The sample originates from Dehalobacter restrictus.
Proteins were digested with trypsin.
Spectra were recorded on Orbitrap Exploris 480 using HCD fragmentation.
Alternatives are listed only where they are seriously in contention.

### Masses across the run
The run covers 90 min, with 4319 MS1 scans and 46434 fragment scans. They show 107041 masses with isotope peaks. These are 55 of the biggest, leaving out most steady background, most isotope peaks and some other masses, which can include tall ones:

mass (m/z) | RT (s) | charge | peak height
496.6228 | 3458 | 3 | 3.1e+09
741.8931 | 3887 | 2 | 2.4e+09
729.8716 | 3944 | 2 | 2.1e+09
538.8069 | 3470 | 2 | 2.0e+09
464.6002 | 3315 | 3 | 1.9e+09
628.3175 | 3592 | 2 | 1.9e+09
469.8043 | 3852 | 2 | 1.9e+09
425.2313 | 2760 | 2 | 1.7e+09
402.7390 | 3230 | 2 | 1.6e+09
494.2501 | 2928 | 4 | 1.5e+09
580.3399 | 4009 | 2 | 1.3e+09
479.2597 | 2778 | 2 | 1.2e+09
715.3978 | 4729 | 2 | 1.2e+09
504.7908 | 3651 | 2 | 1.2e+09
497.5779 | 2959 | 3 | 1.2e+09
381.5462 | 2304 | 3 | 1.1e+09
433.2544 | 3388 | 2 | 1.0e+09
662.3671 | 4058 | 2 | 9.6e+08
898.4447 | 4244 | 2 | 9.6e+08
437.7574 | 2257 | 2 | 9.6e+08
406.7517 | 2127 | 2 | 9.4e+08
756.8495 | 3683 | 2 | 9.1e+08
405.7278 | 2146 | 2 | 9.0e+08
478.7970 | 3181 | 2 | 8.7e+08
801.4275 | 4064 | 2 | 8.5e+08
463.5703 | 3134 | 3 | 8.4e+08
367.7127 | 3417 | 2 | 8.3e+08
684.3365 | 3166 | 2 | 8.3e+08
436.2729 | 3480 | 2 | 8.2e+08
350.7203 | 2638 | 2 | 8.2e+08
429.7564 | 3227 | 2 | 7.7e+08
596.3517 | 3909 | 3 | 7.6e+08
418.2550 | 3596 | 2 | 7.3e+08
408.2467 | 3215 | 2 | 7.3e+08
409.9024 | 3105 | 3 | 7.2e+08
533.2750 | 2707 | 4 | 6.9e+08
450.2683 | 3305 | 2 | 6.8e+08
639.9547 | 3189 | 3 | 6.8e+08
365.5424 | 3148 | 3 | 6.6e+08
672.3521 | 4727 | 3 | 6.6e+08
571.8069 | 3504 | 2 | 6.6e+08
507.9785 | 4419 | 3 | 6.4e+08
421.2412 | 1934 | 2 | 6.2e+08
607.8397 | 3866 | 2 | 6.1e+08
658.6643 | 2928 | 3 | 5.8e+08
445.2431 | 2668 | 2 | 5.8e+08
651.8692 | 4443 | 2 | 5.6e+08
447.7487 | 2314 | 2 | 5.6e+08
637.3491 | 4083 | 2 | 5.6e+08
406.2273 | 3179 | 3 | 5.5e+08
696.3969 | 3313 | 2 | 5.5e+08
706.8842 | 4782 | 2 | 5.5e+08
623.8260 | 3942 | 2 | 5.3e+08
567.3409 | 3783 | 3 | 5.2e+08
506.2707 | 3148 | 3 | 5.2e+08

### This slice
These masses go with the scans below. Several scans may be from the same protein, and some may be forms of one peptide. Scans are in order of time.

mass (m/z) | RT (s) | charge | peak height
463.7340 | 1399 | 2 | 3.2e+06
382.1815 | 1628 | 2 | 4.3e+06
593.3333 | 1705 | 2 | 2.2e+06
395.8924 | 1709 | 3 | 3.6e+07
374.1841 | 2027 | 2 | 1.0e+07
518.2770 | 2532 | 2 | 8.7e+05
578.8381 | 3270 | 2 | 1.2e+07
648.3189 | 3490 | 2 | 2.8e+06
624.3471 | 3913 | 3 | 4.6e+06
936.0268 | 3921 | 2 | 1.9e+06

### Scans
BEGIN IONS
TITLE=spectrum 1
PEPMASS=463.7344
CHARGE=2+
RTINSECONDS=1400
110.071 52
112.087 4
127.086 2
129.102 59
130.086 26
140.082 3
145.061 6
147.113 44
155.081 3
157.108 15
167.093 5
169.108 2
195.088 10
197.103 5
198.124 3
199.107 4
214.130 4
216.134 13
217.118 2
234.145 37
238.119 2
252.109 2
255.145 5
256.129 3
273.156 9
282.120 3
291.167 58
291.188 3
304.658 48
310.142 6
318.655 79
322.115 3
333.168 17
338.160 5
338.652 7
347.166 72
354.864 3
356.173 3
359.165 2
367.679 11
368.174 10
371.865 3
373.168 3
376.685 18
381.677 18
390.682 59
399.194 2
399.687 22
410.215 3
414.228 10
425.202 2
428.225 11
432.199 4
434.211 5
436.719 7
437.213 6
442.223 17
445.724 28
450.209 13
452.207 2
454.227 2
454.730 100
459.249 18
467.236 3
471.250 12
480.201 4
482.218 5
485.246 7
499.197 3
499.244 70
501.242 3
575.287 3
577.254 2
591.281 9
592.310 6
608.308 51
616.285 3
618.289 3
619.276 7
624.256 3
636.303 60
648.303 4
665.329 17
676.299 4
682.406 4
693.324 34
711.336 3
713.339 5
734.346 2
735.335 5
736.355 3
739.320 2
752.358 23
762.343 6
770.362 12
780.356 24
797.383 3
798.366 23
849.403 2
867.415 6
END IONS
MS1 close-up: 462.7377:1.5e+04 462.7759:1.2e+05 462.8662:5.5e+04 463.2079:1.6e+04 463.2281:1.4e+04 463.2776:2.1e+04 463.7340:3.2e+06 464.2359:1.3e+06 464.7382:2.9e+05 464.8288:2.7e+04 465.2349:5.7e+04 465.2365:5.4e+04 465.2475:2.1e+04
Best match: RGPMGHGSK [near certain]
From: Large ribosomal subunit protein uL3 (rplC, A0A857DEF5)
What each peak is: 110.071 imm(H) | 112.087 imm(R-NH3) | 127.086 internal-GP-CO | 129.102 y1-H2O | 130.086 y1-NH3 | 145.061 internal-GS | 147.113 y1 | 155.081 internal-GP | 167.093 internal-GH-CO | 195.088 internal-GH | 197.103 b2-NH3 | 214.130 b2 | 216.134 y2-H2O | 217.118 y2-NH3 | 234.145 y2 | 252.109 internal-GHG | 273.156 y3-H2O | 282.120 internal-HGS | 291.167 y3 | 310.142 b6-NH3 2+ | 318.655 b6 2+ | 338.160 b7-H2O 2+ | 338.652 b7-NH3 2+ | 347.166 b7 2+ | 381.677 b8-H2O 2+ | 390.682 b8 2+ | 410.215 y4-H2O | 414.228 a4 | 428.225 y4 | 442.223 b4 | 454.730 precursor-H2O 2+ | 467.236 y5-H2O | 471.250 a5 | 480.201 internal-PMGHG | 482.218 b5-NH3 | 485.246 y5 | 499.244 b5 | 608.308 a6 | 616.285 y6 | 618.289 b6-H2O | 619.276 b6-NH3 | 636.303 b6 | 665.329 a7 | 676.299 b7-NH3 | 693.324 b7 | 713.339 y7 | 752.358 y8-H2O | 762.343 b8-H2O | 770.362 y8 | 780.356 b8

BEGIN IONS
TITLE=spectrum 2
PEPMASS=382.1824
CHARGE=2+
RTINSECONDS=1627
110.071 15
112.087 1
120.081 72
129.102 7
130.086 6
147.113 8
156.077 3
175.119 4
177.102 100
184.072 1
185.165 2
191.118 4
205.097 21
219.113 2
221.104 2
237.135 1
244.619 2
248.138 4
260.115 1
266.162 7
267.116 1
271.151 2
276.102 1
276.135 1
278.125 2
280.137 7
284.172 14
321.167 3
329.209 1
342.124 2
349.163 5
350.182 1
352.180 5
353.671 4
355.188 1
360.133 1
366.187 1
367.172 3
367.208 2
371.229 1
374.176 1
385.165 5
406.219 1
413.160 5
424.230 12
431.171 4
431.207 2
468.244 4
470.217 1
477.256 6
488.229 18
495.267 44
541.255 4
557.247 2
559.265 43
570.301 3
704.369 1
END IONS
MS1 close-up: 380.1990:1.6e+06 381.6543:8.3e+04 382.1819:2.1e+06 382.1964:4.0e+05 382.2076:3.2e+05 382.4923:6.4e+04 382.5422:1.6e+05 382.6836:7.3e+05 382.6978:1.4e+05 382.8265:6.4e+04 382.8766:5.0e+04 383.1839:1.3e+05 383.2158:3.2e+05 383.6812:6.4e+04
Best match: GFAGM[Oxidation]HK [near certain]
From: Large ribosomal subunit protein uL3 (rplC, A0A857DEF5)
What each peak is: 110.071 imm(H) | 120.081 imm(F) | 129.102 y1-H2O | 130.086 y1-NH3 | 147.113 y1 | 177.102 a2 | 191.118 internal-FA-CO | 205.097 b2 | 219.113 internal-FA | 244.619 y4 2+ | 248.138 a3 | 266.162 y2-H2O | 276.102 internal-AGM[Oxidation] | 276.135 b3 | 280.137 y5 2+ | 284.172 y2 | 342.124 internal-GM[Oxidation]H | 350.182 precursor-CH4SO 2+ | 353.671 y6 2+ | 367.208 y3-CH4SO | 413.160 internal-AGM[Oxidation]H | 424.230 y4-CH4SO | 431.207 y3 | 470.217 y4-H2O | 488.229 y4 | 495.267 y5-CH4SO | 559.265 y5

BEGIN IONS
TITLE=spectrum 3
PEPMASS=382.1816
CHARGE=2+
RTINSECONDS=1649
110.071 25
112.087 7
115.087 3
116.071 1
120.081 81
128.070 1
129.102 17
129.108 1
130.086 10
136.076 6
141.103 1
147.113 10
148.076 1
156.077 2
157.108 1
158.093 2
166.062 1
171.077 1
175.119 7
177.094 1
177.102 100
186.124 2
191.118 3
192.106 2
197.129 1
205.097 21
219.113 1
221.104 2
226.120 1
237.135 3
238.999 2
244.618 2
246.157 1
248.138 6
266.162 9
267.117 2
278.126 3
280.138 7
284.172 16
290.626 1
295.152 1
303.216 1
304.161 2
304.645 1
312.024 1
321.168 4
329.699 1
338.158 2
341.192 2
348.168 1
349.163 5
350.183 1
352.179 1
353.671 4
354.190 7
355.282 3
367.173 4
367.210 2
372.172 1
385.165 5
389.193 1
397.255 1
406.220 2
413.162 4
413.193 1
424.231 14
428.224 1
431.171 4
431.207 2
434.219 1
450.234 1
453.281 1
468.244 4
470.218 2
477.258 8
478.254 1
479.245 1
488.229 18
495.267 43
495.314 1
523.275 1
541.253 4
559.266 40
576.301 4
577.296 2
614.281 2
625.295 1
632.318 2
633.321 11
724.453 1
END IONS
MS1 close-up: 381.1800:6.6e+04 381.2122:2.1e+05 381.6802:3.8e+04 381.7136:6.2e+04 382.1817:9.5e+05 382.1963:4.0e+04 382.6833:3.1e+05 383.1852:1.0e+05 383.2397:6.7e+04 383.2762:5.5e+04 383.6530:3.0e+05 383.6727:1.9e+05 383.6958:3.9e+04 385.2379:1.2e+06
The same precursor as scan 2 and at about the same time. Shared peaks include that scan's y1, y2, y3, y4, y4 2+, y5, y5 2+ and y6 2+.
Best match: GFAGM[Oxidation]HK [near certain]
From: Large ribosomal subunit protein uL3 (rplC, A0A857DEF5)
What each peak is: 110.071 imm(H) | 120.081 imm(F) | 129.102 y1-H2O | 130.086 y1-NH3 | 147.113 y1 | 177.102 a2 | 191.118 internal-FA-CO | 205.097 b2 | 219.113 internal-FA | 244.618 y4 2+ | 248.138 a3 | 266.162 y2-H2O | 280.138 y5 2+ | 284.172 y2 | 350.183 precursor-CH4SO 2+ | 353.671 y6 2+ | 367.210 y3-CH4SO | 413.162 internal-AGM[Oxidation]H | 424.231 y4-CH4SO | 431.207 y3 | 470.218 y4-H2O | 488.229 y4 | 495.267 y5-CH4SO | 559.266 y5

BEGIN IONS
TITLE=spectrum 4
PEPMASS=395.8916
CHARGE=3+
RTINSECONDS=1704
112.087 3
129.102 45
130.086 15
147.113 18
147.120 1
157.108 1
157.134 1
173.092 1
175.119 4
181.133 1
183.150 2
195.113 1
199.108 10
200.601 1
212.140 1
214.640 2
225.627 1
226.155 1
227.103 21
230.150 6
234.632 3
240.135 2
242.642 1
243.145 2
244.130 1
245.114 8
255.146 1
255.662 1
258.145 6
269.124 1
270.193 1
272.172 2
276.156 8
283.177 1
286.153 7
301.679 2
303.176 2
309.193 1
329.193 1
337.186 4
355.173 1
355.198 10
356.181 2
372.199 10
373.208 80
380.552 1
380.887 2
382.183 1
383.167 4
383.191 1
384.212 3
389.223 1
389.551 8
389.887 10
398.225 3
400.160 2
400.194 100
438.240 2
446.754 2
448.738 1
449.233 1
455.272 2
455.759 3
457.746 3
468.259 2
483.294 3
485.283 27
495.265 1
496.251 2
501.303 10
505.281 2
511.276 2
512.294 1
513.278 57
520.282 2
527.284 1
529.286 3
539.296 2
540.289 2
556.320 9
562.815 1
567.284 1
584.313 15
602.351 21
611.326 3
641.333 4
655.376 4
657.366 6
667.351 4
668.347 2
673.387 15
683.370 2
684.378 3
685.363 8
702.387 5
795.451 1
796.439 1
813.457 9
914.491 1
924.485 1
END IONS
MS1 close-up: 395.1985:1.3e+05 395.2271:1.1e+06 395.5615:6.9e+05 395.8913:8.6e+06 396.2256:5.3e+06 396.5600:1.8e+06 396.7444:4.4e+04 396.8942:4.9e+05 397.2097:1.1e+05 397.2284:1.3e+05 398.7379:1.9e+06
Best match: RENLATKPEK [near certain]
From: Large ribosomal subunit protein uL3 (rplC, A0A857DEF5)
What each peak is: 112.087 imm(R-NH3) | 129.102 y1-H2O | 130.086 y1-NH3 | 147.113 y1 | 173.092 internal-AT | 199.108 internal-PE-CO | 200.601 b3 2+ | 212.140 internal-TK-H2O | 226.155 internal-KP | 227.103 internal-PE | 230.150 internal-TK | 242.642 y4-NH3 2+ | 258.145 y2-H2O | 269.124 b2-NH3 | 276.156 y2 | 286.153 b2 | 301.679 y5 2+ | 355.198 y3-H2O | 356.181 y3-NH3 | 372.199 a3 | 373.208 y3 | 382.183 b3-H2O | 383.167 b3-NH3 | 389.887 precursor-H2O 3+ | 398.225 b7-H2O 2+ | 400.194 b3 | 446.754 b8-H2O 2+ | 455.759 b8 2+ | 483.294 y4-H2O | 485.283 a4 | 495.265 b4-H2O | 496.251 b4-NH3 | 501.303 y4 | 511.276 b9-H2O 2+ | 513.278 b4 | 520.282 b9 2+ | 556.320 a5 | 567.284 b5-NH3 | 584.313 b5 | 602.351 y5 | 655.376 y6-H2O | 657.366 a6 | 667.351 b6-H2O | 673.387 y6 | 685.363 b6 | 795.451 b7-H2O | 796.439 b7-NH3 | 813.457 b7

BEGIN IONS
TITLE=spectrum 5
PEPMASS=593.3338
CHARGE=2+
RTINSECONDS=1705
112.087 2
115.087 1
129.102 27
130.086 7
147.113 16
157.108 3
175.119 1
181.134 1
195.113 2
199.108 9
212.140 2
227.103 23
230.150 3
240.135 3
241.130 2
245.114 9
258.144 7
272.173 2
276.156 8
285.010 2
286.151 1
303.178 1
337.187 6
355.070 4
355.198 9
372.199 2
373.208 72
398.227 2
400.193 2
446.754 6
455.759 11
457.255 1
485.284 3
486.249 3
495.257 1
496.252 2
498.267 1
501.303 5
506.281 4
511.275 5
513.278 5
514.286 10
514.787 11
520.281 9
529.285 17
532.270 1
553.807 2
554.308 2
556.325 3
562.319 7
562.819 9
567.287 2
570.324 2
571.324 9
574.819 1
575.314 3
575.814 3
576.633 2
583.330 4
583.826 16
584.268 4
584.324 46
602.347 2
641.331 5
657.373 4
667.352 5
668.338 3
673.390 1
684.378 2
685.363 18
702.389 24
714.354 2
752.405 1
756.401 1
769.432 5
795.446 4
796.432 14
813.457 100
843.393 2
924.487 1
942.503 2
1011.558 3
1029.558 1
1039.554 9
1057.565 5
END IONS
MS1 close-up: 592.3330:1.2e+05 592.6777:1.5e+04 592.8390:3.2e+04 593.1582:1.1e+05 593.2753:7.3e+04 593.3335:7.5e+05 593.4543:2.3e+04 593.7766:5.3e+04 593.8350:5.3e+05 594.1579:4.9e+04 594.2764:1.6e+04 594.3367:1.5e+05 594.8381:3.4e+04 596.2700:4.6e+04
Same neutral mass as scan 4, at another charge and at about the same time. Shared peaks include scan 4's b8 2+, b9 2+, y1, y2, y3, y4, y5 and y6.
Best match: RENLATKPEK [near certain]
From: Large ribosomal subunit protein uL3 (rplC, A0A857DEF5)
What each peak is: 112.087 imm(R-NH3) | 129.102 y1-H2O | 130.086 y1-NH3 | 147.113 y1 | 199.108 internal-PE-CO | 212.140 internal-TK-H2O | 227.103 internal-PE | 230.150 internal-TK | 258.144 y2-H2O | 276.156 y2 | 286.151 b2 | 355.198 y3-H2O | 372.199 a3 | 373.208 y3 | 398.227 b7-H2O 2+ | 400.193 b3 | 446.754 b8-H2O 2+ | 455.759 b8 2+ | 485.284 a4 | 496.252 b4-NH3 | 501.303 y4 | 506.281 y9-H2O 2+ | 511.275 b9-H2O 2+ | 513.278 b4 | 520.281 b9 2+ | 567.287 b5-NH3 | 602.347 y5 | 657.373 a6 | 667.352 b6-H2O | 668.338 b6-NH3 | 673.390 y6 | 685.363 b6 | 795.446 b7-H2O | 796.432 b7-NH3 | 813.457 b7 | 1011.558 a9 | 1029.558 y9 | 1039.554 b9

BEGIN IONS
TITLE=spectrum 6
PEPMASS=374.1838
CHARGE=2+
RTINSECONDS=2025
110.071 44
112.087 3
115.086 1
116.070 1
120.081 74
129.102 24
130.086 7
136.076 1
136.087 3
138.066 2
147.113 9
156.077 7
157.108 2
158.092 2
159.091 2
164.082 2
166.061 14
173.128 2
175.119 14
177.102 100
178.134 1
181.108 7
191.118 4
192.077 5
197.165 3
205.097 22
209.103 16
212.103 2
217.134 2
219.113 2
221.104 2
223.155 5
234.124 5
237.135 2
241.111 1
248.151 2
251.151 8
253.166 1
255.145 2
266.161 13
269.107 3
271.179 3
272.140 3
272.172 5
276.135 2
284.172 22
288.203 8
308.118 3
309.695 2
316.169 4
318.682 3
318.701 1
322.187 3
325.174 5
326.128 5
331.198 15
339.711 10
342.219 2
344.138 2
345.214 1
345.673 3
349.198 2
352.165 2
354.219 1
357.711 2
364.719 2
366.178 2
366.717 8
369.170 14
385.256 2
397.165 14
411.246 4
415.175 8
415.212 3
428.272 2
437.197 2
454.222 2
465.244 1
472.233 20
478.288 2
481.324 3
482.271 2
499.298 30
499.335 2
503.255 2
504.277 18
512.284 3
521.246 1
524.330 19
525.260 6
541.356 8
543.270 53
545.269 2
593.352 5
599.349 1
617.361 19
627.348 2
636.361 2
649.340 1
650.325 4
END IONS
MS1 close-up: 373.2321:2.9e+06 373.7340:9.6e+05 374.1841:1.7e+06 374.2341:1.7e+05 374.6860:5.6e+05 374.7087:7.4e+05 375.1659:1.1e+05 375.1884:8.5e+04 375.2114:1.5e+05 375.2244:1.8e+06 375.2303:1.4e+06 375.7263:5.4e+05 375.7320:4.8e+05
Relative to scan 3, this peptide measures about 16.00 Da lighter. Shared peaks include scan 3's b2, y1 and y2. Shifted by that mass, divided by the ion's charge: scan 3's y3 to 415.212, y4 to 472.233, y5 to 543.270, y5 2+ to 272.140, y6 2+ to 345.673.
Best match: GFAGMHK [near certain]
From: Large ribosomal subunit protein uL3 (rplC, A0A857DEF5)
What each peak is: 110.071 imm(H) | 120.081 imm(F) | 129.102 y1-H2O | 130.086 y1-NH3 | 147.113 y1 | 177.102 a2 | 191.118 internal-FA-CO | 205.097 b2 | 219.113 internal-FA | 241.111 internal-MH-CO | 266.161 y2-H2O | 269.107 internal-MH | 272.140 y5 2+ | 276.135 b3 | 284.172 y2 | 326.128 internal-GMH | 345.673 y6 2+ | 397.165 internal-AGMH | 415.212 y3 | 454.222 y4-H2O | 472.233 y4 | 543.270 y5

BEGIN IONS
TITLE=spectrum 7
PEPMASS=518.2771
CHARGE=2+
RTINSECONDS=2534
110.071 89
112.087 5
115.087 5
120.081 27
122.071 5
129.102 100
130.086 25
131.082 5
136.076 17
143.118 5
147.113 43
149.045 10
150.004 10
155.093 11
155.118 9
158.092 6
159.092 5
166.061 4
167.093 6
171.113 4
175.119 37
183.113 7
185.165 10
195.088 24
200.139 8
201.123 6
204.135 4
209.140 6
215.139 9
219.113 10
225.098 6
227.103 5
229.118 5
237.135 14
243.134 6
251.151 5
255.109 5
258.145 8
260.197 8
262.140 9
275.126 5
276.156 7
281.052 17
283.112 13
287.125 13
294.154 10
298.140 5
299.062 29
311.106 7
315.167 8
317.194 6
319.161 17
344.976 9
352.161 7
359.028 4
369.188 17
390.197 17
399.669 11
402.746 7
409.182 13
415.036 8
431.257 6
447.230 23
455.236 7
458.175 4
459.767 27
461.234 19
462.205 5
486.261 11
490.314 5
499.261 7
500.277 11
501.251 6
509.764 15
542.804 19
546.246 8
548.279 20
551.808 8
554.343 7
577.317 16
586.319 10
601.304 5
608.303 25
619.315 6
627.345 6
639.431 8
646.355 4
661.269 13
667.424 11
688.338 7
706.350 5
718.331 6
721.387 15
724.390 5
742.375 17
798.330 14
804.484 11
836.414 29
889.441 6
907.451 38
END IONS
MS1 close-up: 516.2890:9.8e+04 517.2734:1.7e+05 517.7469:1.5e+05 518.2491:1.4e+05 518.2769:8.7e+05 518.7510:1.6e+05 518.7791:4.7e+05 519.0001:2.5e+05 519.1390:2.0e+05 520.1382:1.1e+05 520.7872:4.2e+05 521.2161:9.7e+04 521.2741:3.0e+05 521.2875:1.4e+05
Best match: KADIFAAGDK [near certain]
From: Large ribosomal subunit protein uL3 (rplC, A0A857DEF5)
What each peak is: 120.081 imm(F) | 129.102 y1-H2O | 130.086 y1-NH3 | 147.113 y1 | 183.113 b2-NH3 | 200.139 b2 | 262.140 y2 | 298.140 b3-NH3 | 315.167 b3 | 319.161 y3 | 390.197 y4 | 461.234 y5 | 509.764 precursor-NH3 2+ | 608.303 y6 | 646.355 b6 | 721.387 y7 | 836.414 y8 | 889.441 b9 | 907.451 y9

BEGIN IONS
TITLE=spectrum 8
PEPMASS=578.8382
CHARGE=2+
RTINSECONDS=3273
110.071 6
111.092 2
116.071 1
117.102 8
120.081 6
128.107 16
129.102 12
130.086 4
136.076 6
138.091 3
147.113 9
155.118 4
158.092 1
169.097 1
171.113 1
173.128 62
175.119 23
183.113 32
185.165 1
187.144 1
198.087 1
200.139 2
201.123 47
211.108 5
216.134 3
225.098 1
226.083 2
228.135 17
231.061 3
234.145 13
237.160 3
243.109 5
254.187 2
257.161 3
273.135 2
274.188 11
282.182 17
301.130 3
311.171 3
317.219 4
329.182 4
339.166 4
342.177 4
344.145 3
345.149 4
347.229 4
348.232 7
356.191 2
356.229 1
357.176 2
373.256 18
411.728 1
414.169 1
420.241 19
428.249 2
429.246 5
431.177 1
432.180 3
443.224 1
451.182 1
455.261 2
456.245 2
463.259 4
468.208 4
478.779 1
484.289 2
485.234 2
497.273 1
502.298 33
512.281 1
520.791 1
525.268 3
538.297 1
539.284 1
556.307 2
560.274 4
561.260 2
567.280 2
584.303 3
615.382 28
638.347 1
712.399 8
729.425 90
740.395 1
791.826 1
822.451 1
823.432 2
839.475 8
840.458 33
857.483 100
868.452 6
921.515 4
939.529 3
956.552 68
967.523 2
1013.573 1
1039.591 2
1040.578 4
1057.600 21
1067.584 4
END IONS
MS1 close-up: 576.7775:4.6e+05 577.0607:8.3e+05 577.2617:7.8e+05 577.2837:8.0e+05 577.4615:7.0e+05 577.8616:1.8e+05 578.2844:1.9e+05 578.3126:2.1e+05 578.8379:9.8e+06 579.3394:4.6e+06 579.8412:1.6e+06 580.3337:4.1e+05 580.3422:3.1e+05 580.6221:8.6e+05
Best match: VTVQNLEVVR [near certain]
From: Large ribosomal subunit protein uL3 (rplC, A0A857DEF5)
What each peak is: 158.092 y1-NH3 | 173.128 a2 | 175.119 y1 | 183.113 b2-H2O | 200.139 internal-VQ-CO | 201.123 b2 | 228.135 internal-VQ | 243.109 internal-QN | 257.161 y2-NH3 | 274.188 y2 | 282.182 b3-H2O | 311.171 internal-TVQ-H2O | 329.182 internal-TVQ | 339.166 internal-NLE-H2O | 342.177 internal-VQN | 356.191 internal-QNL | 356.229 y3-NH3 | 357.176 internal-NLE | 373.256 y3 | 420.241 y7-H2O 2+ | 428.249 b4 | 429.246 y7 2+ | 443.224 internal-TVQN | 455.261 internal-VQNL | 456.245 internal-NLEV | 478.779 y8 2+ | 484.289 y4-H2O | 485.234 internal-QNLE | 502.298 y4 | 520.791 y9-NH3 2+ | 525.268 b5-NH3 | 615.382 y5 | 638.347 b6-NH3 | 712.399 y6-NH3 | 729.425 y6 | 839.475 y7-H2O | 840.458 y7-NH3 | 857.483 y7 | 939.529 y8-NH3 | 956.552 y8 | 1039.591 y9-H2O | 1040.578 y9-NH3 | 1057.600 y9

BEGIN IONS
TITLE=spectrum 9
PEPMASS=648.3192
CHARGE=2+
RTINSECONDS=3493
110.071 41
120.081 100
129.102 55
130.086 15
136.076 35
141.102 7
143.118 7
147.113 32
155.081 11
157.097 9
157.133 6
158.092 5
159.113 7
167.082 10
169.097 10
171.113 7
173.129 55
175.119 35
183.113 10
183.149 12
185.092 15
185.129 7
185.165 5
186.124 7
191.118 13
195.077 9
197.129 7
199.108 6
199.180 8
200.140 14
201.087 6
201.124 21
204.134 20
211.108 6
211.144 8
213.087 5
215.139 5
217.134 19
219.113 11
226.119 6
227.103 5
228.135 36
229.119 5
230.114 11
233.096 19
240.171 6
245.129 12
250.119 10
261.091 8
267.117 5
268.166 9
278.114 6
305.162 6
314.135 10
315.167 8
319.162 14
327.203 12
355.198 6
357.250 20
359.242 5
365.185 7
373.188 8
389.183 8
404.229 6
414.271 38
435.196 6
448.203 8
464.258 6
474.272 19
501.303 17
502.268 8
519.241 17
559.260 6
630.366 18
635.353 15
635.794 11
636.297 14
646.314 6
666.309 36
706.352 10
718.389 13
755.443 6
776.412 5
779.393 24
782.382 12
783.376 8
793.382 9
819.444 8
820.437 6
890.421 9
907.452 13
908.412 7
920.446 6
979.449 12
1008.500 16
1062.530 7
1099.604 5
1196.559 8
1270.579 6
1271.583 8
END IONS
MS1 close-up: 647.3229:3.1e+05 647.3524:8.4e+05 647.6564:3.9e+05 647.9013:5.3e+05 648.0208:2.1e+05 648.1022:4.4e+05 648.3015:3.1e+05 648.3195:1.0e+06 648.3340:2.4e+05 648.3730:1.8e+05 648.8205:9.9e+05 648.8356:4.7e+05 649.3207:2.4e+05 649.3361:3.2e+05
Best match: VGMTQIFAEDGK [near certain]
From: Large ribosomal subunit protein uL3 (rplC, A0A857DEF5)
What each peak is: 120.081 imm(F) | 129.102 a2 | 130.086 y1-NH3 | 147.113 y1 | 157.097 b2 | 186.124 y2-H2O | 204.134 y2 | 319.162 y3 | 389.183 b4 | 448.203 y4 | 519.241 y5 | 666.309 y6 | 779.393 y7 | 890.421 y8-NH3 | 907.452 y8 | 1008.500 y9 | 1196.559 y11

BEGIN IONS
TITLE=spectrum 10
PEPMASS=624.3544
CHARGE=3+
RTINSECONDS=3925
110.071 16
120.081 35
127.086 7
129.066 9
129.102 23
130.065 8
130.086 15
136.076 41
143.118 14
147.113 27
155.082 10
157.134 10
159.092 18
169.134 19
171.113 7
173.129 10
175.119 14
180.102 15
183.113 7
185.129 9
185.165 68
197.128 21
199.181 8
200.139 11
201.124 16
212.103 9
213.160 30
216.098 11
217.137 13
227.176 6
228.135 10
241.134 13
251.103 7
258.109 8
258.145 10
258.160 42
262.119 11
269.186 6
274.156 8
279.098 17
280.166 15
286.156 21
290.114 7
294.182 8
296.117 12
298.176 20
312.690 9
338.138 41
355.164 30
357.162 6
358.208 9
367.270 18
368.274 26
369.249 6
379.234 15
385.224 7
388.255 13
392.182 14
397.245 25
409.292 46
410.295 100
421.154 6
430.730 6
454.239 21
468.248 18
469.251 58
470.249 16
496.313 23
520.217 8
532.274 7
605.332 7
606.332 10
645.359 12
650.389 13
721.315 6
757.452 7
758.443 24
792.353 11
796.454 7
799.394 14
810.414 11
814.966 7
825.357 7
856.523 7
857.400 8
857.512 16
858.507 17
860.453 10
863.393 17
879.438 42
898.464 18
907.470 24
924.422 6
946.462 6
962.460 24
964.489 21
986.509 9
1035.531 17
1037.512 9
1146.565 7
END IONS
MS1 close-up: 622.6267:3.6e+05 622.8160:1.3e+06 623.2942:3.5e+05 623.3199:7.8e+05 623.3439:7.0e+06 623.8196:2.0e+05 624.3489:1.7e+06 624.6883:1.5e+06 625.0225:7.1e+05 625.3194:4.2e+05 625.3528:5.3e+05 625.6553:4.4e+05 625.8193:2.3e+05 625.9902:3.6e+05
Best match: VIPVTVVQAGPC[Carbamidomethyl]YVLQK [near certain]
From: Large ribosomal subunit protein uL3 (rplC, A0A857DEF5)
What each peak is: 129.102 y1-H2O | 130.086 y1-NH3 | 136.076 imm(Y) | 147.113 y1 | 185.165 a2 | 213.160 b2 | 258.145 y2-NH3 | 388.255 y3 | 454.239 y7 2+ | 650.389 y5 | 810.414 y6 | 907.470 y7 | 964.489 y8 | 1035.531 y9 | 1146.565 y10-NH3

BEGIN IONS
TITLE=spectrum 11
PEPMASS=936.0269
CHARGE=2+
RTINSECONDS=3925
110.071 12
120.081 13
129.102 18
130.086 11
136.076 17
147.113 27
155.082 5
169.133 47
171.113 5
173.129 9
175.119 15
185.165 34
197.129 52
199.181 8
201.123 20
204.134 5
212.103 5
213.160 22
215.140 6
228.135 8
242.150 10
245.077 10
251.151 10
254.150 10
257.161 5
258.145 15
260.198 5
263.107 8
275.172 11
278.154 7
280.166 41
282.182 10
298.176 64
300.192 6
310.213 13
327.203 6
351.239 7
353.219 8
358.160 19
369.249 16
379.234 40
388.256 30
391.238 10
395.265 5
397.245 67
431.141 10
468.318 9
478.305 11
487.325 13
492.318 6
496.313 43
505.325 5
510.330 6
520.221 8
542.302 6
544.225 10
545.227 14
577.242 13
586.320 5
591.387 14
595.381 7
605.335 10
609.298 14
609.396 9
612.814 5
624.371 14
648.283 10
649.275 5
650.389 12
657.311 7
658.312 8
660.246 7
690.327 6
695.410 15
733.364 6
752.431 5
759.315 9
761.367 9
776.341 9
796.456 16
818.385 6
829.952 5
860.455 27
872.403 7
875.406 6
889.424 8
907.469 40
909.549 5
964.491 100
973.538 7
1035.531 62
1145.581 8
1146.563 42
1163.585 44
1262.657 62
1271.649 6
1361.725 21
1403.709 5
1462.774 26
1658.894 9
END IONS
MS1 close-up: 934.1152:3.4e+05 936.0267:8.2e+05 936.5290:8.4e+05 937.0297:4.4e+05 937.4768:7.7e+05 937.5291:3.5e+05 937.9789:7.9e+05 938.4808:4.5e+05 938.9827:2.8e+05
Same neutral mass as scan 10, in a different charge state and at about the same time. Recurring here: scan 10's b2, y1, y3, y5, y7, y8 and y9.
Best match: VIPVTVVQAGPC[Carbamidomethyl]YVLQK [near certain]
From: Large ribosomal subunit protein uL3 (rplC, A0A857DEF5)
What each peak is: 129.102 y1-H2O | 130.086 y1-NH3 | 136.076 imm(Y) | 147.113 y1 | 185.165 a2 | 213.160 b2 | 257.161 y2-H2O | 258.145 y2-NH3 | 275.172 y2 | 280.166 internal-PVT-H2O | 282.182 internal-VTV-H2O | 298.176 internal-PVT | 300.192 internal-VTV | 310.213 b3 | 327.203 internal-VVQ | 388.256 y3 | 397.245 internal-PVTV | 487.325 y4 | 492.318 b5-H2O | 496.313 internal-PVTVV | 510.330 b5 | 520.221 internal-PC[Carbamidomethyl]YV | 591.387 b6-H2O | 609.396 b6 | 624.371 internal-PVTVVQ | 650.389 y5 | 761.367 internal-PC[Carbamidomethyl]YVLQ | 829.952 y15 2+ | 907.469 y7 | 964.491 y8 | 1035.531 y9 | 1146.563 y10-NH3 | 1163.585 y10 | 1262.657 y11 | 1361.725 y12 | 1462.774 y13 | 1658.894 y15

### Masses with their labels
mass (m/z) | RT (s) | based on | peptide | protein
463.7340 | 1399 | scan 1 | RGPMGHGSK | rplC
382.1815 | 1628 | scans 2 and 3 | GFAGM[Oxidation]HK | rplC
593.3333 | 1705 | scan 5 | RENLATKPEK | rplC
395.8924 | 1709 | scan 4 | RENLATKPEK | rplC
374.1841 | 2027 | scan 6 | GFAGMHK | rplC
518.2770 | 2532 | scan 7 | KADIFAAGDK | rplC
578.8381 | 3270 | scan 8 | VTVQNLEVVR | rplC
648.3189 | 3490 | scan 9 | VGMTQIFAEDGK | rplC
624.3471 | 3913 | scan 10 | VIPVTVVQAGPC[Carbamidomethyl]YVLQK | rplC
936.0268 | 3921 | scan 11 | VIPVTVVQAGPC[Carbamidomethyl]YVLQK | rplC

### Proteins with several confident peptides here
- Scans 1, 2, 3, 4, 5, 6, 7, 8, 9, 10 and 11: 7 peptides of Large ribosomal subunit protein uL3 (rplC, A0A857DEF5). These scans cover residues 10-38, 57-66, 98-107, 118-124, 130-138 and 169-178 of its 209 residues.